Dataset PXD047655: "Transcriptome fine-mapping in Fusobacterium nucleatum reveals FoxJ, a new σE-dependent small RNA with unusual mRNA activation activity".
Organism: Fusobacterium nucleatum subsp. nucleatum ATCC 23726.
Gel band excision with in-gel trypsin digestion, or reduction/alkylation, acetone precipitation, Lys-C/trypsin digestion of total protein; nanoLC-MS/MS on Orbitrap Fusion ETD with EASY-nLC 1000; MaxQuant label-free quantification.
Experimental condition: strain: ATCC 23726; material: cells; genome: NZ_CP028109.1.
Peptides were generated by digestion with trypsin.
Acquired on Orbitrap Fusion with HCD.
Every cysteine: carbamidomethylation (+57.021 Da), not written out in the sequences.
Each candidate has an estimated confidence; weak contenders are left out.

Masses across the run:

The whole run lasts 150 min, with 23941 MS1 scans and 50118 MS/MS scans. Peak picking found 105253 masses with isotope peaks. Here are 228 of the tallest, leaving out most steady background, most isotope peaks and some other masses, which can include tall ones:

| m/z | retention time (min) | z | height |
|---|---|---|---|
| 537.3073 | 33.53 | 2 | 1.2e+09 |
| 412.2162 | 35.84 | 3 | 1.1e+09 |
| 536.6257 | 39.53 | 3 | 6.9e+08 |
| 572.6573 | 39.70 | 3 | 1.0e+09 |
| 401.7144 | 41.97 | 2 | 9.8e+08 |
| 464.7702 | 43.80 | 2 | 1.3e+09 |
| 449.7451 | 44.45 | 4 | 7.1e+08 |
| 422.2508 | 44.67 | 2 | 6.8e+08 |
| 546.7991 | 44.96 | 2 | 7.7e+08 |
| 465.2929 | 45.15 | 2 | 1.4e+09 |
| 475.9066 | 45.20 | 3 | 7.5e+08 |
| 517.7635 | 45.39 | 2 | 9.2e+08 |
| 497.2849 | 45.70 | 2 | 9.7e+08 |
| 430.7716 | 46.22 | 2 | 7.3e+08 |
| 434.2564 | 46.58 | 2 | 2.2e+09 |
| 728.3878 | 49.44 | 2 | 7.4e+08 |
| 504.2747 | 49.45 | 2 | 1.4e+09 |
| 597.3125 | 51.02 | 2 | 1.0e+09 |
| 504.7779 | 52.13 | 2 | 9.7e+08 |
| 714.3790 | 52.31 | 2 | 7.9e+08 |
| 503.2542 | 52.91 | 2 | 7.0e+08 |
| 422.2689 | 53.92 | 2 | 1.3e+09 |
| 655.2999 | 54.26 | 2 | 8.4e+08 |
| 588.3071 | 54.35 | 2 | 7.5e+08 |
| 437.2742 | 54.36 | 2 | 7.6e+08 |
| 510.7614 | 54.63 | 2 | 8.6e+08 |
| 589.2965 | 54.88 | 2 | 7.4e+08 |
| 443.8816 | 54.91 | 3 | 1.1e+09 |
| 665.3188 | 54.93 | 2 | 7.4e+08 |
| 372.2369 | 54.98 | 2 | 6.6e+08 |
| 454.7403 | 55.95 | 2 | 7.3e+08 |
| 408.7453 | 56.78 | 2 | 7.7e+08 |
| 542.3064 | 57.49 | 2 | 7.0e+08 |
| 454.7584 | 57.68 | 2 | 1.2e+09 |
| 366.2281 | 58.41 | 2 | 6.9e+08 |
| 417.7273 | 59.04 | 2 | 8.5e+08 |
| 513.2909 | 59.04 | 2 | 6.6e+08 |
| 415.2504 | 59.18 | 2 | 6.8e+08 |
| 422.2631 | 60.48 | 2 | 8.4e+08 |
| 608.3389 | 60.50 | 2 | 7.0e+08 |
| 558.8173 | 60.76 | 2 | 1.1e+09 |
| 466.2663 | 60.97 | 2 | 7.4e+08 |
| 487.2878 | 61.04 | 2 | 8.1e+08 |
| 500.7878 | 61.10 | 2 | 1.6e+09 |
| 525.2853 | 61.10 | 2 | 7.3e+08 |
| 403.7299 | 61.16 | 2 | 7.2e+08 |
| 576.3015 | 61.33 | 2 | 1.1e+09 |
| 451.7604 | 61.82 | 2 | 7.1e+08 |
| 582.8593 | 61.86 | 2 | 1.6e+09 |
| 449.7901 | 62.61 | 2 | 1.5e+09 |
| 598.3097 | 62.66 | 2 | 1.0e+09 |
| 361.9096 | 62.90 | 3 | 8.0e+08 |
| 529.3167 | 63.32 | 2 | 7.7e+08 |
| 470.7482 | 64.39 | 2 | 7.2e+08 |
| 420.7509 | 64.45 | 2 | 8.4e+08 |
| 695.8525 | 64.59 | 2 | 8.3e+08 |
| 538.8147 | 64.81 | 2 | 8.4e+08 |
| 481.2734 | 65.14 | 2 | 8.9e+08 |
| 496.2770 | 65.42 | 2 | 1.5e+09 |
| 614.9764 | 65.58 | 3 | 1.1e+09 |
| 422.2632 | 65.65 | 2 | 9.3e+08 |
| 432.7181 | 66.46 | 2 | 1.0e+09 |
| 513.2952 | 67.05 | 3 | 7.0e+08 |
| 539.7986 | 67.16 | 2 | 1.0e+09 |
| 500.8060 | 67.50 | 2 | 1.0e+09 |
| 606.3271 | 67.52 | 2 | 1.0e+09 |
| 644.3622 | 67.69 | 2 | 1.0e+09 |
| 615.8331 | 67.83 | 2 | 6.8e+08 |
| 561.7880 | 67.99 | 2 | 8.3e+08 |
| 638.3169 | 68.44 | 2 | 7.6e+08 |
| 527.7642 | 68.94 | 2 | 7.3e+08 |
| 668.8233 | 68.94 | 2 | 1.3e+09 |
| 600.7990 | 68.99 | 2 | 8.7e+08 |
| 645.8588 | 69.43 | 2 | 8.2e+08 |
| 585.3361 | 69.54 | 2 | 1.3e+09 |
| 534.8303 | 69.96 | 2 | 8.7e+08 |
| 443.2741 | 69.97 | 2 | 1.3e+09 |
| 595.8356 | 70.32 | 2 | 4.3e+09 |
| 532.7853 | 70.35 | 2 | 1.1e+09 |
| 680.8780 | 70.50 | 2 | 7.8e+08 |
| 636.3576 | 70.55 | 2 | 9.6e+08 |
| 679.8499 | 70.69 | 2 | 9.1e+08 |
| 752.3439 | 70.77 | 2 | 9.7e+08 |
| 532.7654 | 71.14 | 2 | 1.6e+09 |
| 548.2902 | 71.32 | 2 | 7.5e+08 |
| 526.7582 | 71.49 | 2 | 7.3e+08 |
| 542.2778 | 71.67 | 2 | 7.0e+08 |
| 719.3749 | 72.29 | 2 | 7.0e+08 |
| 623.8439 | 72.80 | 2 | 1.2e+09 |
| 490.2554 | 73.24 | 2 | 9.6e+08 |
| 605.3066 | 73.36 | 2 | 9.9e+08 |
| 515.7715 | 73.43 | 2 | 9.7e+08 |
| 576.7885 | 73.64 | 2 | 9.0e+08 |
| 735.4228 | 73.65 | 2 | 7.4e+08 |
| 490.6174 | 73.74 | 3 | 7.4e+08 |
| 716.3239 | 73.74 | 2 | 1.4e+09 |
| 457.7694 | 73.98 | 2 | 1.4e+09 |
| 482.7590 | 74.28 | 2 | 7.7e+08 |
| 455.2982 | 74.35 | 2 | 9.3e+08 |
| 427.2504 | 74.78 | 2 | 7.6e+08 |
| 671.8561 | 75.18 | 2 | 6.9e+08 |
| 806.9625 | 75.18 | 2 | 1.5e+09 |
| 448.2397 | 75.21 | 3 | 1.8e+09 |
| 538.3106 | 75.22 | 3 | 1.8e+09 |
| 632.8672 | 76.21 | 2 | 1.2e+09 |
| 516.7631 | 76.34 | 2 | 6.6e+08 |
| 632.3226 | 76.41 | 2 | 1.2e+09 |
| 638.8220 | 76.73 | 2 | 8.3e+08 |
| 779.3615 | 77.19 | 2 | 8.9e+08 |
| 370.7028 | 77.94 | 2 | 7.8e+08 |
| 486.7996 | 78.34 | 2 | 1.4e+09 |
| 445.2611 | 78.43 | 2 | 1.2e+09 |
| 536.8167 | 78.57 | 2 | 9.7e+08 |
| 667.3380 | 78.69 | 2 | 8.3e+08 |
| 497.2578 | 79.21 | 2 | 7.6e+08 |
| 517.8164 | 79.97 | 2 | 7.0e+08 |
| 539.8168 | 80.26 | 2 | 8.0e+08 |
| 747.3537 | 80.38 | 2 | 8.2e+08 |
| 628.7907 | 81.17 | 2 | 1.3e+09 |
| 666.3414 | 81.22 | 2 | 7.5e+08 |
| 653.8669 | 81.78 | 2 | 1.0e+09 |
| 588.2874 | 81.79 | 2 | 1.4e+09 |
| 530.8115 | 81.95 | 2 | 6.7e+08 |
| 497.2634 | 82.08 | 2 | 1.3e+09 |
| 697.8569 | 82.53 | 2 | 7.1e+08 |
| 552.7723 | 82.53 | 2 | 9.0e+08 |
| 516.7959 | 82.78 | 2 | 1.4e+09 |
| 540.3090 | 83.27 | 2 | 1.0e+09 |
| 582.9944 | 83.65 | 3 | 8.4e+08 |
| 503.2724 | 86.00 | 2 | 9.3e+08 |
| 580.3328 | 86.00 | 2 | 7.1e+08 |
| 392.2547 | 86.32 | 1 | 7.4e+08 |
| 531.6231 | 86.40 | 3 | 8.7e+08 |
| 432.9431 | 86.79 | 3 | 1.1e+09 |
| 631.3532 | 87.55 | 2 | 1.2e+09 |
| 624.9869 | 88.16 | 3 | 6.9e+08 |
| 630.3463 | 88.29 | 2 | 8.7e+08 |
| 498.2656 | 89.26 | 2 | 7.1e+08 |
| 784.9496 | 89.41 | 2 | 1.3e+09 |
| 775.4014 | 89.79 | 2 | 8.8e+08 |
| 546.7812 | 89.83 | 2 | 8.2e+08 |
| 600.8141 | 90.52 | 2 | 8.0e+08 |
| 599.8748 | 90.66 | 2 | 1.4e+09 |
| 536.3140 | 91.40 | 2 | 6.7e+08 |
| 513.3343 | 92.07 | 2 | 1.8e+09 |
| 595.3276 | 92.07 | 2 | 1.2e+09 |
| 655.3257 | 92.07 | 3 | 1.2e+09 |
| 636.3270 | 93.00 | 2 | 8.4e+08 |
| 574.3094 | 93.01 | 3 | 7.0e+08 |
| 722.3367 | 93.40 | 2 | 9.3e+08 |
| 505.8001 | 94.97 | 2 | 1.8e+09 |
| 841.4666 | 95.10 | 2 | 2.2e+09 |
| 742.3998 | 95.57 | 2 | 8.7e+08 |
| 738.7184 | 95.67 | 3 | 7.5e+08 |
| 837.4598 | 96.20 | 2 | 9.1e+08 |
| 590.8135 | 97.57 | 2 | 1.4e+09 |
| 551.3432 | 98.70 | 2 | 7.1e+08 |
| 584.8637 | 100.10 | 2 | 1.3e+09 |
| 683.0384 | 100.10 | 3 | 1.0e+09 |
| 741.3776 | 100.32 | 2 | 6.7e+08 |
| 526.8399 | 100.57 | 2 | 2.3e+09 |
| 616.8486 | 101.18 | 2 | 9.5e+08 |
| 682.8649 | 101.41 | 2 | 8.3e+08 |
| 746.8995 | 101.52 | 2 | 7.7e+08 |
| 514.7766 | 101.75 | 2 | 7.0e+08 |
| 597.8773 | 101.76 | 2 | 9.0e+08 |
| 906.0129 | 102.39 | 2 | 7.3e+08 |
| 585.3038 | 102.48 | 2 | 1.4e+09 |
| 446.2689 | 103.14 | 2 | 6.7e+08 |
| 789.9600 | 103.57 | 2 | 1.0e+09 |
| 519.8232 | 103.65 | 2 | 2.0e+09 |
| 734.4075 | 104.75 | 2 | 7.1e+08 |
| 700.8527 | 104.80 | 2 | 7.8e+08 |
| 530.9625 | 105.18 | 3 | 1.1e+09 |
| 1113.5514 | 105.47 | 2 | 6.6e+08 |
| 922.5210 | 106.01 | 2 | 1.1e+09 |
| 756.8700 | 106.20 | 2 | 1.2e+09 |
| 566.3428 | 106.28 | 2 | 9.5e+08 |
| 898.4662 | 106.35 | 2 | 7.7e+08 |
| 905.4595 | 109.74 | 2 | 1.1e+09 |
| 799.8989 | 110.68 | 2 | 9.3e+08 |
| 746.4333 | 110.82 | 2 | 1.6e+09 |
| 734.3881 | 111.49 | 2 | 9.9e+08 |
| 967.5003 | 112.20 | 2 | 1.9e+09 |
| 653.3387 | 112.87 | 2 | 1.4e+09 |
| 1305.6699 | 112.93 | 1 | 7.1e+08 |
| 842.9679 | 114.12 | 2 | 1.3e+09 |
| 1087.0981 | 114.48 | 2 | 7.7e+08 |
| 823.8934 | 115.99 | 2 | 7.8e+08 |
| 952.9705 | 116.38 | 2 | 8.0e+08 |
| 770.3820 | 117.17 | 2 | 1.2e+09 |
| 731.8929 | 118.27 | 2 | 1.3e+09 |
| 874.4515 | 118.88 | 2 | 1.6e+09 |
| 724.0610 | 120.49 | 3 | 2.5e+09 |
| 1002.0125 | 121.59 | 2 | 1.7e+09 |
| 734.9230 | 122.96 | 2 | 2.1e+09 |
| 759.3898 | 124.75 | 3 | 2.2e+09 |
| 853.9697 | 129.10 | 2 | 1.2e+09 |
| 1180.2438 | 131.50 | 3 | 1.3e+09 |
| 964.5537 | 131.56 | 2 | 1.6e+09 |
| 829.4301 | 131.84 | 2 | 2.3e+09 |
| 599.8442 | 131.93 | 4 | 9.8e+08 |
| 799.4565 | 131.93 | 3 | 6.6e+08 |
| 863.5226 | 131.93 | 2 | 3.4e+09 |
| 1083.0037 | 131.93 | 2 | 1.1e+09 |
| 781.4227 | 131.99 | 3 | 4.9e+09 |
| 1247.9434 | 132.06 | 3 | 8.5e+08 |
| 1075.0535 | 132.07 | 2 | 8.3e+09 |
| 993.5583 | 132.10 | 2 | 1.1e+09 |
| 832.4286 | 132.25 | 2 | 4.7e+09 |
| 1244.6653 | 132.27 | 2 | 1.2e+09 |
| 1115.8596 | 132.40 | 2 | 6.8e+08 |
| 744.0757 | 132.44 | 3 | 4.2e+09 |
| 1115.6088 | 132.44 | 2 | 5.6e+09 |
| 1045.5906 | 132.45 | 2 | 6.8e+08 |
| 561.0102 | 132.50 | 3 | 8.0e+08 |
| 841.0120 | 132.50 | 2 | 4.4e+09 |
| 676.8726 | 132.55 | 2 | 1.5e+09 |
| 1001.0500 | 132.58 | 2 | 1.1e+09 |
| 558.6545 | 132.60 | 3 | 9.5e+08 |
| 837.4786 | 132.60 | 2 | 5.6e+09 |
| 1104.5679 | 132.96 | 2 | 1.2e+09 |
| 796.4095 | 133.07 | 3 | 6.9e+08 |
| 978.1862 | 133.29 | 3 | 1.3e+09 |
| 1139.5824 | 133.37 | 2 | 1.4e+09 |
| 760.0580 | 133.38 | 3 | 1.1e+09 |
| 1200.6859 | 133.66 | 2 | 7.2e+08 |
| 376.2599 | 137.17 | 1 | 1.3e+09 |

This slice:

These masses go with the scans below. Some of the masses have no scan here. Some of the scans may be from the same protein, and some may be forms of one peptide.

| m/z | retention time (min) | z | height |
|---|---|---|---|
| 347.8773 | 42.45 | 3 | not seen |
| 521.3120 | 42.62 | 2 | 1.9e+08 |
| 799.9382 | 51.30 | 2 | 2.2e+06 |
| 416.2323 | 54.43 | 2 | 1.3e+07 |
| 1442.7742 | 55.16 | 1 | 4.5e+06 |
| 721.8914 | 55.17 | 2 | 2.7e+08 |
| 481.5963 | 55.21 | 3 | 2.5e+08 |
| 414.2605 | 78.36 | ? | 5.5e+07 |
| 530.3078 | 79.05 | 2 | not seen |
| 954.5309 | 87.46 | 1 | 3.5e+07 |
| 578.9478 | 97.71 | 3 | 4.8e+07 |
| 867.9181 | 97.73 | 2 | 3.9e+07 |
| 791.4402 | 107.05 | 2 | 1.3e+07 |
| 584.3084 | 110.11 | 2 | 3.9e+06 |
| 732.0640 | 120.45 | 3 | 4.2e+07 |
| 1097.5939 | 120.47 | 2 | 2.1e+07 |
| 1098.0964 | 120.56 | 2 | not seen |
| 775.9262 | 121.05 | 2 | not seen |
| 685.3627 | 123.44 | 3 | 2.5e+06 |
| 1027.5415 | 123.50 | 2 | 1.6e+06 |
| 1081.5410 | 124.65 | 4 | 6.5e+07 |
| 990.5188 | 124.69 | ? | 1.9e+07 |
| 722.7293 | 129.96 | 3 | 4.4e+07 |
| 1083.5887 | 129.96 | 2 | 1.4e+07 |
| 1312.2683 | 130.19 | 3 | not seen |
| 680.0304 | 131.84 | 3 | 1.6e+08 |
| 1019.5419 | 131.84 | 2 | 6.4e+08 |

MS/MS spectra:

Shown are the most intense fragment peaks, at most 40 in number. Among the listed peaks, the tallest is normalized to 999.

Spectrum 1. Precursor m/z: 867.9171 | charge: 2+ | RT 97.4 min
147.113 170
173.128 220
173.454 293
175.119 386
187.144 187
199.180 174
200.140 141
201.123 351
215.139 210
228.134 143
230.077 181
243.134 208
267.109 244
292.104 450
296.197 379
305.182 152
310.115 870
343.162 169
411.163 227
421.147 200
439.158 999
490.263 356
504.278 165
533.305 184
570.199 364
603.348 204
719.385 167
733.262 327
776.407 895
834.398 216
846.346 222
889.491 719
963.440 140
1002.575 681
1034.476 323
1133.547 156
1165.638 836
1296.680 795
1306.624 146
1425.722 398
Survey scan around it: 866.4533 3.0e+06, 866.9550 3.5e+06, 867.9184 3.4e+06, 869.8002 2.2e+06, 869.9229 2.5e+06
Leading candidate: GDHEMYLLGWGTVTR (almost certain)
Annotation:
439.158 → b4
776.407 → y7
310.115 → b3
1165.638 → y10
1296.680 → y11
889.491 → y8
1002.575 → y9
292.104 → b3-H2O
1425.722 → y12
175.119 → y1
570.199 → b5
201.123 → int(TV)
733.262 → b6
267.109 → int(HE)
411.163 → a4
846.346 → b7
173.128 → int(TV-CO)
421.147 → b4-H2O
533.305 → y5
719.385 → y6

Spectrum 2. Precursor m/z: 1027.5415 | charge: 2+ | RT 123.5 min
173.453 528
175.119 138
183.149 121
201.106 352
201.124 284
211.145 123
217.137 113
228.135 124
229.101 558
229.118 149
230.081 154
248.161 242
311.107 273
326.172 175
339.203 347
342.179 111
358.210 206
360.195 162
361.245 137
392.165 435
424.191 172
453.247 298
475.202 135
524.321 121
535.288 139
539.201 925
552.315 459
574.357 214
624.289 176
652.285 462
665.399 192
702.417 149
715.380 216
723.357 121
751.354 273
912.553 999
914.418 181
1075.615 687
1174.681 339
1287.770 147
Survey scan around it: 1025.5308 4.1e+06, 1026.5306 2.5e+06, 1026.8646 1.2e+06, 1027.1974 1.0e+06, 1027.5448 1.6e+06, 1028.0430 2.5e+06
Leading candidate: DIPMYM[Oxidation]IVYPLQNVITK (highly likely) or DIPM[Oxidation]YMIVYPLQNVITK (less likely)
The site of the modification is ambiguous.
Annotation, assuming the first:
912.553 → y8
539.201 → int(PMYM[Oxidation])
1075.615 → y9
652.285 → int(PMYM[Oxidation]I)
552.315 → int(PLQNV)
392.165 → int(PMY)
339.203 → int(PLQ)
1174.681 → y10
453.247 → int(PLQN)
201.124 → a2
751.354 → int(PMYM[Oxidation]IV)
248.161 → y2
574.357 → y5
665.399 → int(PLQNVI)
326.172 → b3
424.191 → int(YM[Oxidation]I)
360.195 → int(M[Oxidation]IV)
702.417 → y6
229.118 → b2
1287.770 → y11
361.245 → y3
342.179 → int(QNV)

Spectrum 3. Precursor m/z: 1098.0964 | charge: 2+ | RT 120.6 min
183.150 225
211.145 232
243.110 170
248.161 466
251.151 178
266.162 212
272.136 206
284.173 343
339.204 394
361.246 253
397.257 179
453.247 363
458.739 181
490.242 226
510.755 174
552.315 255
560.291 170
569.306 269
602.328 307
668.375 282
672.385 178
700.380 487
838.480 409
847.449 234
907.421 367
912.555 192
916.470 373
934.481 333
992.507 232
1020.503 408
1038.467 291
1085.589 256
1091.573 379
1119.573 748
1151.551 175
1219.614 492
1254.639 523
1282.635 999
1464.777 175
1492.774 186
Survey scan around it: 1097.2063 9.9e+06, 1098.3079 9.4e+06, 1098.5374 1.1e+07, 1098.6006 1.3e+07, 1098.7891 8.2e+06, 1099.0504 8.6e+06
Leading candidate: RDIPMYMIVYPLQNVITK isolated at M+1 (highly likely)
Annotation:
1282.635 → b10
1119.573 → b9
1254.639 → a10
248.161 → y2
1020.503 → b8
339.204 → int(PLQ)
1091.573 → a9
907.421 → b7
453.247 → int(PLQN)
552.315 → int(PLQNV)
361.246 → y3
992.507 → a8
272.136 → b2
912.555 → y8
1492.774 → b12
1464.777 → a12
560.291 → b9(2+)

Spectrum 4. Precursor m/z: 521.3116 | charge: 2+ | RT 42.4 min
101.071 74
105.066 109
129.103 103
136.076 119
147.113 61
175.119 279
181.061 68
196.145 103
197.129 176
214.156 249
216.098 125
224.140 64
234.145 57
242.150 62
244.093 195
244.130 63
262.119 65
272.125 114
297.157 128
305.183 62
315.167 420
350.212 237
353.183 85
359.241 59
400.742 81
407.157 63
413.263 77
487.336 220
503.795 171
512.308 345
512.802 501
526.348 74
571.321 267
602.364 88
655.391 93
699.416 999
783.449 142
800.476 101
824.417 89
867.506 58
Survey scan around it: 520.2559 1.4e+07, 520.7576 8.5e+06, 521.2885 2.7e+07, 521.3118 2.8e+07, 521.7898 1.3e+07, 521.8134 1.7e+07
Leading candidate: QIQEIVRR (highly likely)
Annotation:
512.802 → precursor-NH3(2+)
512.308 → precursor-H2O(2+)
175.119 → y1
214.156 → a2
783.449 → y6-NH3
800.476 → y6
655.391 → y5-NH3
353.183 → b3-NH3
400.742 → y6(2+)
413.263 → y3-NH3
526.348 → y4-NH3
101.071 → a1
224.140 → b2-H2O
242.150 → b2
867.506 → b7

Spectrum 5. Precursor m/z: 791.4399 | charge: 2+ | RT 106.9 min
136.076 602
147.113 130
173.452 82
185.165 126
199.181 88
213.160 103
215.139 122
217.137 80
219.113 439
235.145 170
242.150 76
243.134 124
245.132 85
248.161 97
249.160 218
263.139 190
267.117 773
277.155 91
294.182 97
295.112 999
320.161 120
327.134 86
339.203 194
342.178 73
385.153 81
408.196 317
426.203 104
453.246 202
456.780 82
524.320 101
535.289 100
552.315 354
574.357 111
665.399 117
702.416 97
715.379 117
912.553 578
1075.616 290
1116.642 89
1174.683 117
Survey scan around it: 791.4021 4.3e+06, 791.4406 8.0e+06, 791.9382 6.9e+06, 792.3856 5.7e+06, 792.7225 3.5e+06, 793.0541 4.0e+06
Against scan 2, the neutral mass is about 472.20 Da lighter. Recurring here: scan 2's y2, y5, y6, y8, y9 and y10.
Leading candidate: YMIVYPLQNVITK (almost certain)
Annotation:
295.112 → b2
267.117 → a2
136.076 → Y immonium
912.553 → y8
552.315 → int(PLQNV)
408.196 → b3
1075.616 → y9
453.246 → int(PLQN)
339.203 → int(PLQ)
263.139 → int(VY)
235.145 → int(VY-CO)
147.113 → y1
185.165 → int(IV-CO)
215.139 → int(IT)
1174.683 → y10
665.399 → int(PLQNVI)
574.357 → y5
213.160 → int(IV)
702.416 → y6
248.161 → y2
245.132 → int(MI)
456.780 → y8(2+)
217.137 → int(MI-CO)
242.150 → int(LQ)
342.178 → int(QNV)

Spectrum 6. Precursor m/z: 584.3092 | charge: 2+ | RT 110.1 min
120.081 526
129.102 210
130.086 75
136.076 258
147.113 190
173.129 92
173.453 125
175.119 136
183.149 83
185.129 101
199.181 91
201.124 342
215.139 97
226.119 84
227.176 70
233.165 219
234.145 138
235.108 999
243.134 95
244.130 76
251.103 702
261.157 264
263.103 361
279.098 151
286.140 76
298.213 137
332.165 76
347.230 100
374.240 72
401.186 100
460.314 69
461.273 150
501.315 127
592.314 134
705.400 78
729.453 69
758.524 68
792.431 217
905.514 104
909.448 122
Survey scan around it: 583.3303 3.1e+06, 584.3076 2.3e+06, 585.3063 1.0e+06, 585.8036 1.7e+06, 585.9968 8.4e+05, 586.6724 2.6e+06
Leading candidate: DFLSLMSINK (almost certain)
Annotation:
235.108 → a2
120.081 → F immonium
263.103 → b2
201.124 → int(LS)
261.157 → y2
792.431 → y7
129.102 → y1-H2O
147.113 → y1
461.273 → y4
592.314 → y5
905.514 → y8
173.129 → int(LS-CO)
705.400 → y6
332.165 → int(SLM)
244.130 → y2-NH3
130.086 → y1-NH3
374.240 → y3

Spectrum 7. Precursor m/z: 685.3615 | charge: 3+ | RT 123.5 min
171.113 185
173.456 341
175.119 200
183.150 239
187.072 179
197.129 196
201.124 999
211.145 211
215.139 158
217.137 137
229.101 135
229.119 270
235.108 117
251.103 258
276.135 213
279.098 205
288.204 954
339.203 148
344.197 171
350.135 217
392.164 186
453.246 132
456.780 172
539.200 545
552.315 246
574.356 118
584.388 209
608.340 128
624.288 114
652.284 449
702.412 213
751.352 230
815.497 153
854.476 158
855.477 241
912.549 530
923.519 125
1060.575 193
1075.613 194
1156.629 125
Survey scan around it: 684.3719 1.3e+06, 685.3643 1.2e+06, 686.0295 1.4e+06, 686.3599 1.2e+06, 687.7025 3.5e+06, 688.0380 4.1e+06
The same neutral mass as scan 2, at another charge and at about the same time. The peaks in common include that scan's b2, y5, y6, y8 and y9.
Leading candidate: DIPMYM[Oxidation]IVYPLQNVITK (about even) or DIPM[Oxidation]YMIVYPLQNVITK (about even)
The site of the modification is ambiguous.
Annotation, assuming the first:
201.124 → a2
539.200 → int(PMYM[Oxidation])
912.549 → y8
652.284 → int(PMYM[Oxidation]I)
229.119 → b2
552.315 → int(PLQNV)
751.352 → int(PMYM[Oxidation]IV)
702.412 → y6
1075.613 → y9
392.164 → int(PMY)
456.780 → y8(2+)
815.497 → y7
339.203 → int(PLQ)
453.246 → int(PLQN)
574.356 → y5

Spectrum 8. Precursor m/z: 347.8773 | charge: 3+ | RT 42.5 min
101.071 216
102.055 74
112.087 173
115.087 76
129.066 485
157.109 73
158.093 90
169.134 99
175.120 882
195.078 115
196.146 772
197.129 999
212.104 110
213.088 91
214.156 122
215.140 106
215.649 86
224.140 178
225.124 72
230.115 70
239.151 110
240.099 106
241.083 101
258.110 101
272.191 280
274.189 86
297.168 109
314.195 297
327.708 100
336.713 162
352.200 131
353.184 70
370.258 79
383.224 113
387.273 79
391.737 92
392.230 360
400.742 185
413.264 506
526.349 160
Leading candidate: QIQEIVRR (almost certain)
Annotation:
175.120 → y1
413.264 → y3-NH3
392.230 → y6-NH3(2+)
314.195 → y2-NH3
272.191 → y4(2+)
101.071 → a1
400.742 → y6(2+)
224.140 → b2-H2O
112.087 → R-NH3 immonium
336.713 → y5(2+)
526.349 → y4-NH3
352.200 → b3-H2O
214.156 → a2
240.099 → int(QE-H2O)
258.110 → int(QE)
327.708 → y5-H2O(2+)
391.737 → y6-H2O(2+)
158.093 → y1-NH3
215.649 → y3(2+)
102.055 → E immonium
157.109 → y1-H2O
225.124 → b2-NH3
353.184 → b3-NH3
230.115 → int(QE-CO)

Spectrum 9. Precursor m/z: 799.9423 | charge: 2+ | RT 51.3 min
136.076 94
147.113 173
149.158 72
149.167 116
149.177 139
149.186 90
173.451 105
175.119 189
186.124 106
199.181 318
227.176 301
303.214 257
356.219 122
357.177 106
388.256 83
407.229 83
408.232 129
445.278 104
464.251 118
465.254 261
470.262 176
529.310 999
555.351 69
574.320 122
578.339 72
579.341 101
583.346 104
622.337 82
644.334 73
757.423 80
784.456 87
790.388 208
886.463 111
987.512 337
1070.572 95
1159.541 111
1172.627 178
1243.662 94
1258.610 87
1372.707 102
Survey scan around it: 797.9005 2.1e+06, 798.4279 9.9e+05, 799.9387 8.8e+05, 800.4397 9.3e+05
Leading candidate: LLEAGKTELDPEKR (almost certain)
Annotation:
529.310 → y4
987.512 → y8
199.181 → a2
227.176 → b2
303.214 → y2
175.119 → y1
1172.627 → y10
356.219 → b3
886.463 → y7
186.124 → int(GK)
1372.707 → y12
1070.572 → b10
1243.662 → y11
622.337 → y11(2+)
757.423 → y6
644.334 → y5

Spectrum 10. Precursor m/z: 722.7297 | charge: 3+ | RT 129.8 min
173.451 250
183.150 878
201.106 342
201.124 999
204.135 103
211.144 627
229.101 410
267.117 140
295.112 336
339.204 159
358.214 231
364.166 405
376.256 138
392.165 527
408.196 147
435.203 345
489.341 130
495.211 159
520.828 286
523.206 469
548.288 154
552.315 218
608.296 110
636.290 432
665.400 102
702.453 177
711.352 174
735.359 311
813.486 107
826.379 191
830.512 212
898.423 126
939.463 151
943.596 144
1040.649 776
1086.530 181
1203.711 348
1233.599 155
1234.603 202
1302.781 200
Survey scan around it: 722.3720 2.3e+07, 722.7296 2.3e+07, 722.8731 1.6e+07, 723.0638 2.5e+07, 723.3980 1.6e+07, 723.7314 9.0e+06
Leading candidate: DIPMYMIVYPLQNVITKK (highly likely)
Annotation:
201.124 → a2
1040.649 → y9
392.165 → int(PMY)
523.206 → int(PMYM)
636.290 → int(PMYMI)
1203.711 → y10
735.359 → int(PMYMIV)
520.828 → y9(2+)
552.315 → int(PLQNV)
830.512 → y7
1302.781 → y11
702.453 → y6
339.204 → int(PLQ)
408.196 → int(YMI)
943.596 → y8
376.256 → y3
489.341 → y4
813.486 → y7-NH3
665.400 → int(PLQNVI)

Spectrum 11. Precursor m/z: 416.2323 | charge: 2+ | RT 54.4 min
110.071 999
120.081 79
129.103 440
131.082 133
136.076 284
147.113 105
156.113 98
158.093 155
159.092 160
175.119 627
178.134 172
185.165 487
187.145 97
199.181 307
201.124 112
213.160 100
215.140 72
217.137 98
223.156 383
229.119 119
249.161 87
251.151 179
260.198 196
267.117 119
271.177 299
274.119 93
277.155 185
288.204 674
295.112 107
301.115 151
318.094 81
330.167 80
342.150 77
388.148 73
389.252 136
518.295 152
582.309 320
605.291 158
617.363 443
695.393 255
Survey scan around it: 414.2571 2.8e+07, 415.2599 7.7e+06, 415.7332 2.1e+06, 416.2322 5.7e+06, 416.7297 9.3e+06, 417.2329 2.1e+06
Leading candidate: LLSDDIR (about even) or ILSDDIR (less likely)
The sequence fits with Ile and with Leu.
Annotation, assuming the first:
288.204 → y2
175.119 → y1
199.181 → a2
271.177 → y2-NH3
605.291 → y5
158.093 → y1-NH3
318.094 → int(SDD)

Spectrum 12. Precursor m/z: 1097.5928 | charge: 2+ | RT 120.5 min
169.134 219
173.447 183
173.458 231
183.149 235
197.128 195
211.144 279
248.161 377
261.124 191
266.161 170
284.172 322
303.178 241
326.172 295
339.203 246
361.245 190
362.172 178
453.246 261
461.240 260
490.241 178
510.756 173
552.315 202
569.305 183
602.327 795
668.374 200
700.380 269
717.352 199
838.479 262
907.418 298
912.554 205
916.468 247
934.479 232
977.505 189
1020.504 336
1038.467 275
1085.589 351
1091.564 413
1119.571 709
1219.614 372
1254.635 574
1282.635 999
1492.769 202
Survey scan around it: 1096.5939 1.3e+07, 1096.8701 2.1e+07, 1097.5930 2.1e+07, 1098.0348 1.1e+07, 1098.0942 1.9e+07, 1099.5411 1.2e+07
Compared with scan 5, the neutral mass is about 612.31 Da heavier. Shared peaks include that scan's y2 and y8. Moved by the same mass: that scan's b2 to 907.418 (b7 here), b3 to 1020.504 (b8 here).
Leading candidate: RDIPMYMIVYPLQNVITK (highly likely)
Annotation:
1282.635 → b10
1119.571 → b9
1254.635 → a10
248.161 → y2
1020.504 → b8
907.418 → b7
326.172 → int(DIP)
453.246 → int(PLQN)
339.203 → int(PLQ)
912.554 → y8
1492.769 → b12
552.315 → int(PLQNV)
361.245 → y3

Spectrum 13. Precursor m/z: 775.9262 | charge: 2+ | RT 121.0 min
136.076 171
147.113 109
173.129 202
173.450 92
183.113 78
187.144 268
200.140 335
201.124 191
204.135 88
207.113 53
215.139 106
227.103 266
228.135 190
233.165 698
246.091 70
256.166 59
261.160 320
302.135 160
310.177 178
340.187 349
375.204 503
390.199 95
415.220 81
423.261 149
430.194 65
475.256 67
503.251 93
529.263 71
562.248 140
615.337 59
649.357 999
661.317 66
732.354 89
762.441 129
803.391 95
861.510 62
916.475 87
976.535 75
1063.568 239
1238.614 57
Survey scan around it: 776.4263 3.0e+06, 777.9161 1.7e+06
Leading candidate: FINISDVIPEIYK (almost certain)
Annotation:
649.357 → y5
233.165 → a2
375.204 → b3
340.187 → int(IPE)
200.140 → int(IN-CO)
261.160 → b2
227.103 → int(PE)
1063.568 → y9
173.129 → int(IS-CO)
201.124 → int(IS)
228.135 → int(IN)
310.177 → y2
136.076 → Y immonium
302.135 → int(SDV)
423.261 → y3
762.441 → y6
147.113 → y1
503.251 → int(PEIY)
415.220 → int(ISDV)
183.113 → int(IS-H2O)
976.535 → y8
430.194 → int(NISD)
861.510 → y7

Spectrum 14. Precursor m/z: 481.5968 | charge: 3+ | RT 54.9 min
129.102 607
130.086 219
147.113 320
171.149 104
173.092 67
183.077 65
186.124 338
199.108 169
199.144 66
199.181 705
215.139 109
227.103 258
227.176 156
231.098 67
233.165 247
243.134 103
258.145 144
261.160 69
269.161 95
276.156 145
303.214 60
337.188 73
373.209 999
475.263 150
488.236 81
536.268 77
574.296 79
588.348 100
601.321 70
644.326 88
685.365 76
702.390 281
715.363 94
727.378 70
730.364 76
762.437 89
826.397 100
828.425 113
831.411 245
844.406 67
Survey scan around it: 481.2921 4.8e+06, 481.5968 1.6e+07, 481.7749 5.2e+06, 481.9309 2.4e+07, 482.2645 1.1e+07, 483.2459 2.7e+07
Relative to scan 9, the neutral mass is about 156.10 Da lighter. The peaks in common include that scan's b2. Moved by the same mass: scan 9's y2 to 147.113 (y1 here), y4 to 373.209 (y3 here), y5 to 488.236 (y4 here), y6 to 601.321 (y5 here), y7 to 730.364 (y6 here).
Leading candidate: LLEAGKTELDPEK (almost certain)
Annotation:
373.209 → y3
199.181 → a2
129.102 → y1-H2O
186.124 → int(GK)
147.113 → y1
227.103 → int(PE)
831.411 → y7
130.086 → y1-NH3
199.108 → int(PE-CO)
227.176 → b2
276.156 → y2
258.145 → y2-H2O
215.139 → int(LE-CO)
243.134 → int(LE)
488.236 → y4
730.364 → y6
601.321 → y5
231.098 → int(TE)

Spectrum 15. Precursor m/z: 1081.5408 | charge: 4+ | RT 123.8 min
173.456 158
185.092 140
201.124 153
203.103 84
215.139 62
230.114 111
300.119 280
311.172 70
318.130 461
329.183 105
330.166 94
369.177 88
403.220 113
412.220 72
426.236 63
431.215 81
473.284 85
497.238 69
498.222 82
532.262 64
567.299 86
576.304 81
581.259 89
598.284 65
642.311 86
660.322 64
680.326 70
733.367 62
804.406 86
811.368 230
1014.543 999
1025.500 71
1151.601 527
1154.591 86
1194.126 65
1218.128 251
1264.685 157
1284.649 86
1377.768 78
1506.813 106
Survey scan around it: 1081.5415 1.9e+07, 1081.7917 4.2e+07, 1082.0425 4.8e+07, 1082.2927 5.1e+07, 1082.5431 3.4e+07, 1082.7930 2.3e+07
Leading candidate: unknown

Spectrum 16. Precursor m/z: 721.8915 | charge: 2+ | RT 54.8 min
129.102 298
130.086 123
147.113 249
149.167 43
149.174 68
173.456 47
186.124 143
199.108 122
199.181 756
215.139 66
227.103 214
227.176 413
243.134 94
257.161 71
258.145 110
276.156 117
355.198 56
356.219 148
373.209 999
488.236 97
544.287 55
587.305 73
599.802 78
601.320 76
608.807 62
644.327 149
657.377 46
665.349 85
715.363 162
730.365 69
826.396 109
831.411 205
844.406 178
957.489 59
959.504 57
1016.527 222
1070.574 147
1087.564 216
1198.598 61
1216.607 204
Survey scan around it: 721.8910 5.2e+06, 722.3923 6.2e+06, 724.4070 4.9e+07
Same neutral mass as scan 14, in a different charge state and at about the same time. The peaks in common include scan 14's b2, y1, y2, y3, y4, y5, y6 and y7.
Leading candidate: LLEAGKTELDPEK (almost certain)
Annotation:
373.209 → y3
199.181 → a2
227.176 → b2
129.102 → y1-H2O
147.113 → y1
1016.527 → y9
1087.564 → y10
227.103 → int(PE)
831.411 → y7
1216.607 → y11
356.219 → b3
1070.574 → b10
186.124 → int(GK)
130.086 → y1-NH3
199.108 → int(PE-CO)
276.156 → y2
258.145 → y2-H2O
488.236 → y4
243.134 → int(LE)
665.349 → y12(2+)
599.802 → y11-H2O(2+)
601.320 → y5
257.161 → int(AGK)
730.365 → y6
215.139 → int(LE-CO)
608.807 → y11(2+)
1198.598 → y11-H2O
959.504 → y8
355.198 → y3-H2O
544.287 → y10(2+)

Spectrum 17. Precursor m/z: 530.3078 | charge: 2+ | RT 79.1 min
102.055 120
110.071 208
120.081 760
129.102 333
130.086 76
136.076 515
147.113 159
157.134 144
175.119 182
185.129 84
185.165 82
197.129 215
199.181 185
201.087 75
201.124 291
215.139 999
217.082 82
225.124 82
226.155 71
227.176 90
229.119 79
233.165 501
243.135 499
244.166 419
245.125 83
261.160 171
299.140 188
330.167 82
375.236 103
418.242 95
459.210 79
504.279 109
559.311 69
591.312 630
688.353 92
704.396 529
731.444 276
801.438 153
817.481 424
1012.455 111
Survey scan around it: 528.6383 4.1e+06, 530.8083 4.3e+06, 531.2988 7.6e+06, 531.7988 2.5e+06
Leading candidate: EIILSEISR (almost certain)
Annotation:
215.139 → a2
591.312 → y5
704.396 → y6
243.135 → b2
817.481 → y7
175.119 → y1
102.055 → a1
504.279 → y4
375.236 → y3
245.125 → y2-NH3
330.167 → int(LSE)
225.124 → b2-H2O

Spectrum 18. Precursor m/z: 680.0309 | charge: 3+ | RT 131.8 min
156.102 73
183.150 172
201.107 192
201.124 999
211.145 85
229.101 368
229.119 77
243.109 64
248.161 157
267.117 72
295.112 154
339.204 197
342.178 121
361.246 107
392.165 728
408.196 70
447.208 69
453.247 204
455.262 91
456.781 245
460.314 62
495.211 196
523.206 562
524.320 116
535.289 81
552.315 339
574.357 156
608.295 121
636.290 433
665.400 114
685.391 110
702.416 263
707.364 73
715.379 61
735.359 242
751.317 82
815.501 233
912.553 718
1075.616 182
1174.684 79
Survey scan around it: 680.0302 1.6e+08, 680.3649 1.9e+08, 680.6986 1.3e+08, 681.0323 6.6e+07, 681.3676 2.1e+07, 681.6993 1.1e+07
Compared with scan 2, this peptide measures about 16.00 Da lighter. Shared peaks include scan 2's b2, y2, y3, y5, y6, y8, y9 and y10.
Leading candidate: DIPMYMIVYPLQNVITK (almost certain)
Annotation:
201.124 → a2
392.165 → int(PMY)
912.553 → y8
523.206 → int(PMYM)
636.290 → int(PMYMI)
229.101 → int(PM)
552.315 → int(PLQNV)
702.416 → y6
456.781 → y8(2+)
735.359 → int(PMYMIV)
815.501 → y7
453.247 → int(PLQN)
339.204 → int(PLQ)
201.107 → int(PM-CO)
1075.616 → y9
183.150 → int(IP-CO)
248.161 → y2
574.357 → y5
295.112 → int(MY)
342.178 → int(QNV)
665.400 → int(PLQNVI)
685.391 → y6-NH3
361.246 → y3
455.262 → int(LQNV)
211.145 → int(IP)
751.317 → b6
1174.684 → y10
229.119 → b2
267.117 → int(MY-CO)
408.196 → int(YMI)
243.109 → int(QN)
460.314 → y4

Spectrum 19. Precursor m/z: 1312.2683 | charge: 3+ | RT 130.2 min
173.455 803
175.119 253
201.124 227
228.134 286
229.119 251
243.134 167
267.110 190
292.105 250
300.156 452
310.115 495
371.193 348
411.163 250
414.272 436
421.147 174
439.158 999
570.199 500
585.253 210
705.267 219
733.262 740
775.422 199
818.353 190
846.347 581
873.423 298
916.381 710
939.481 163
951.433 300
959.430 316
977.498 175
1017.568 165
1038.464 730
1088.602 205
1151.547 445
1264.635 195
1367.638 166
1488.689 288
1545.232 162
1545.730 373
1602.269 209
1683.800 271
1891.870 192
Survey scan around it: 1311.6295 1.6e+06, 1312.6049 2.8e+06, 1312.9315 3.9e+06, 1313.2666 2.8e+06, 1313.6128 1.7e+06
Against scan 1, the neutral mass is about 2199.96 Da heavier. The peaks in common include scan 1's b3, b4, b5, b6, b7 and y1.
Leading candidate: GDHEMYLLGWGTVTRDPDYGMFELISSSTMGAAGNR (highly likely)
Annotation:
439.158 → b4
733.262 → b6
1038.464 → y11
846.347 → b7
570.199 → b5
310.115 → b3
1151.547 → y12
1545.730 → y29(2+) 13C
959.430 → b8
951.433 → y10
1488.689 → y28(2+)
175.119 → y1
411.163 → a4
292.105 → b3-H2O
201.124 → int(TV)
705.267 → a6
1264.635 → y13
1891.870 → y18
818.353 → a7
267.110 → int(HE)
421.147 → b4-H2O
243.134 → int(EL)
1545.232 → y29(2+)

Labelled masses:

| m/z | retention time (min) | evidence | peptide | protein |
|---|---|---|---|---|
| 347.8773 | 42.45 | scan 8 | QIQEIVRR | oppA3 |
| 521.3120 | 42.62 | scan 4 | QIQEIVRR | oppA3 |
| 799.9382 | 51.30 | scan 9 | LLEAGKTELDPEKR | oppA3 |
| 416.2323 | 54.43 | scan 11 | LLSDDIR (only a guess) | mfd, if the peptide is right |
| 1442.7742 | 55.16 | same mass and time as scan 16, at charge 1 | LLEAGKTELDPEK | oppA3 |
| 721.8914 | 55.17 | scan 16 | LLEAGKTELDPEK | oppA3 |
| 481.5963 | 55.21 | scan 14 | LLEAGKTELDPEK | oppA3 |
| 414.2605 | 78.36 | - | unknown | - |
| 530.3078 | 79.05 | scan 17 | EIILSEISR | mfd |
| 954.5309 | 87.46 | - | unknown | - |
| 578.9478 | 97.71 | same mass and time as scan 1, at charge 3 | GDHEMYLLGWGTVTR | oppA3 |
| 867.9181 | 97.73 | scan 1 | GDHEMYLLGWGTVTR | oppA3 |
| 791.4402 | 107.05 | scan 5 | YMIVYPLQNVITK | oppA3 |
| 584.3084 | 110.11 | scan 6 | DFLSLMSINK | mfd |
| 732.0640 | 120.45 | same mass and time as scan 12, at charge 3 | RDIPMYMIVYPLQNVITK | oppA3 |
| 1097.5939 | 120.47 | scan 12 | RDIPMYMIVYPLQNVITK | oppA3 |
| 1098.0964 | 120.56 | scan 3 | RDIPMYMIVYPLQNVITK isolated at M+1 | oppA3 |
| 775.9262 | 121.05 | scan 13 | FINISDVIPEIYK | mfd |
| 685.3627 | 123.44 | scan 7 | DIPMYM[Oxidation]IVYPLQNVITK (site uncertain) | oppA3 |
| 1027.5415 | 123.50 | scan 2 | DIPMYM[Oxidation]IVYPLQNVITK (site uncertain) | oppA3 |
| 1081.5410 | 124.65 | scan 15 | unknown | - |
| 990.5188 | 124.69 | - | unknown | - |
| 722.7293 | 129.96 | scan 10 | DIPMYMIVYPLQNVITKK | oppA3 |
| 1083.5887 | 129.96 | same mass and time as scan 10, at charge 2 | DIPMYMIVYPLQNVITKK | oppA3 |
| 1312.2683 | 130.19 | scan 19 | GDHEMYLLGWGTVTRDPDYGMFELISSSTMGAAGNR | oppA3 |
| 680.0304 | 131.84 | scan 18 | DIPMYMIVYPLQNVITK | oppA3 |
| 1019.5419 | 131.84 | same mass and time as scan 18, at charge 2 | DIPMYMIVYPLQNVITK | oppA3 |

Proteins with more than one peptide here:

- Scans 1, 2, 3, 4, 5, 7, 8, 9, 10, 12, 14, 16, 18 and 19: 9 peptides of ABC transporter, substrate-binding protein, family 5 (oppA3, D5RBV3). These scans cover residues 399-434, 445-458 and 464-489 of its 511 residues.
- Scans 6, 13 and 17: 3 peptides of Transcription-repair-coupling factor (mfd, D5RE56). These scans cover residues 187-196, 386-398 and 654-662 of its 981 residues. Scan 11 may belong here too.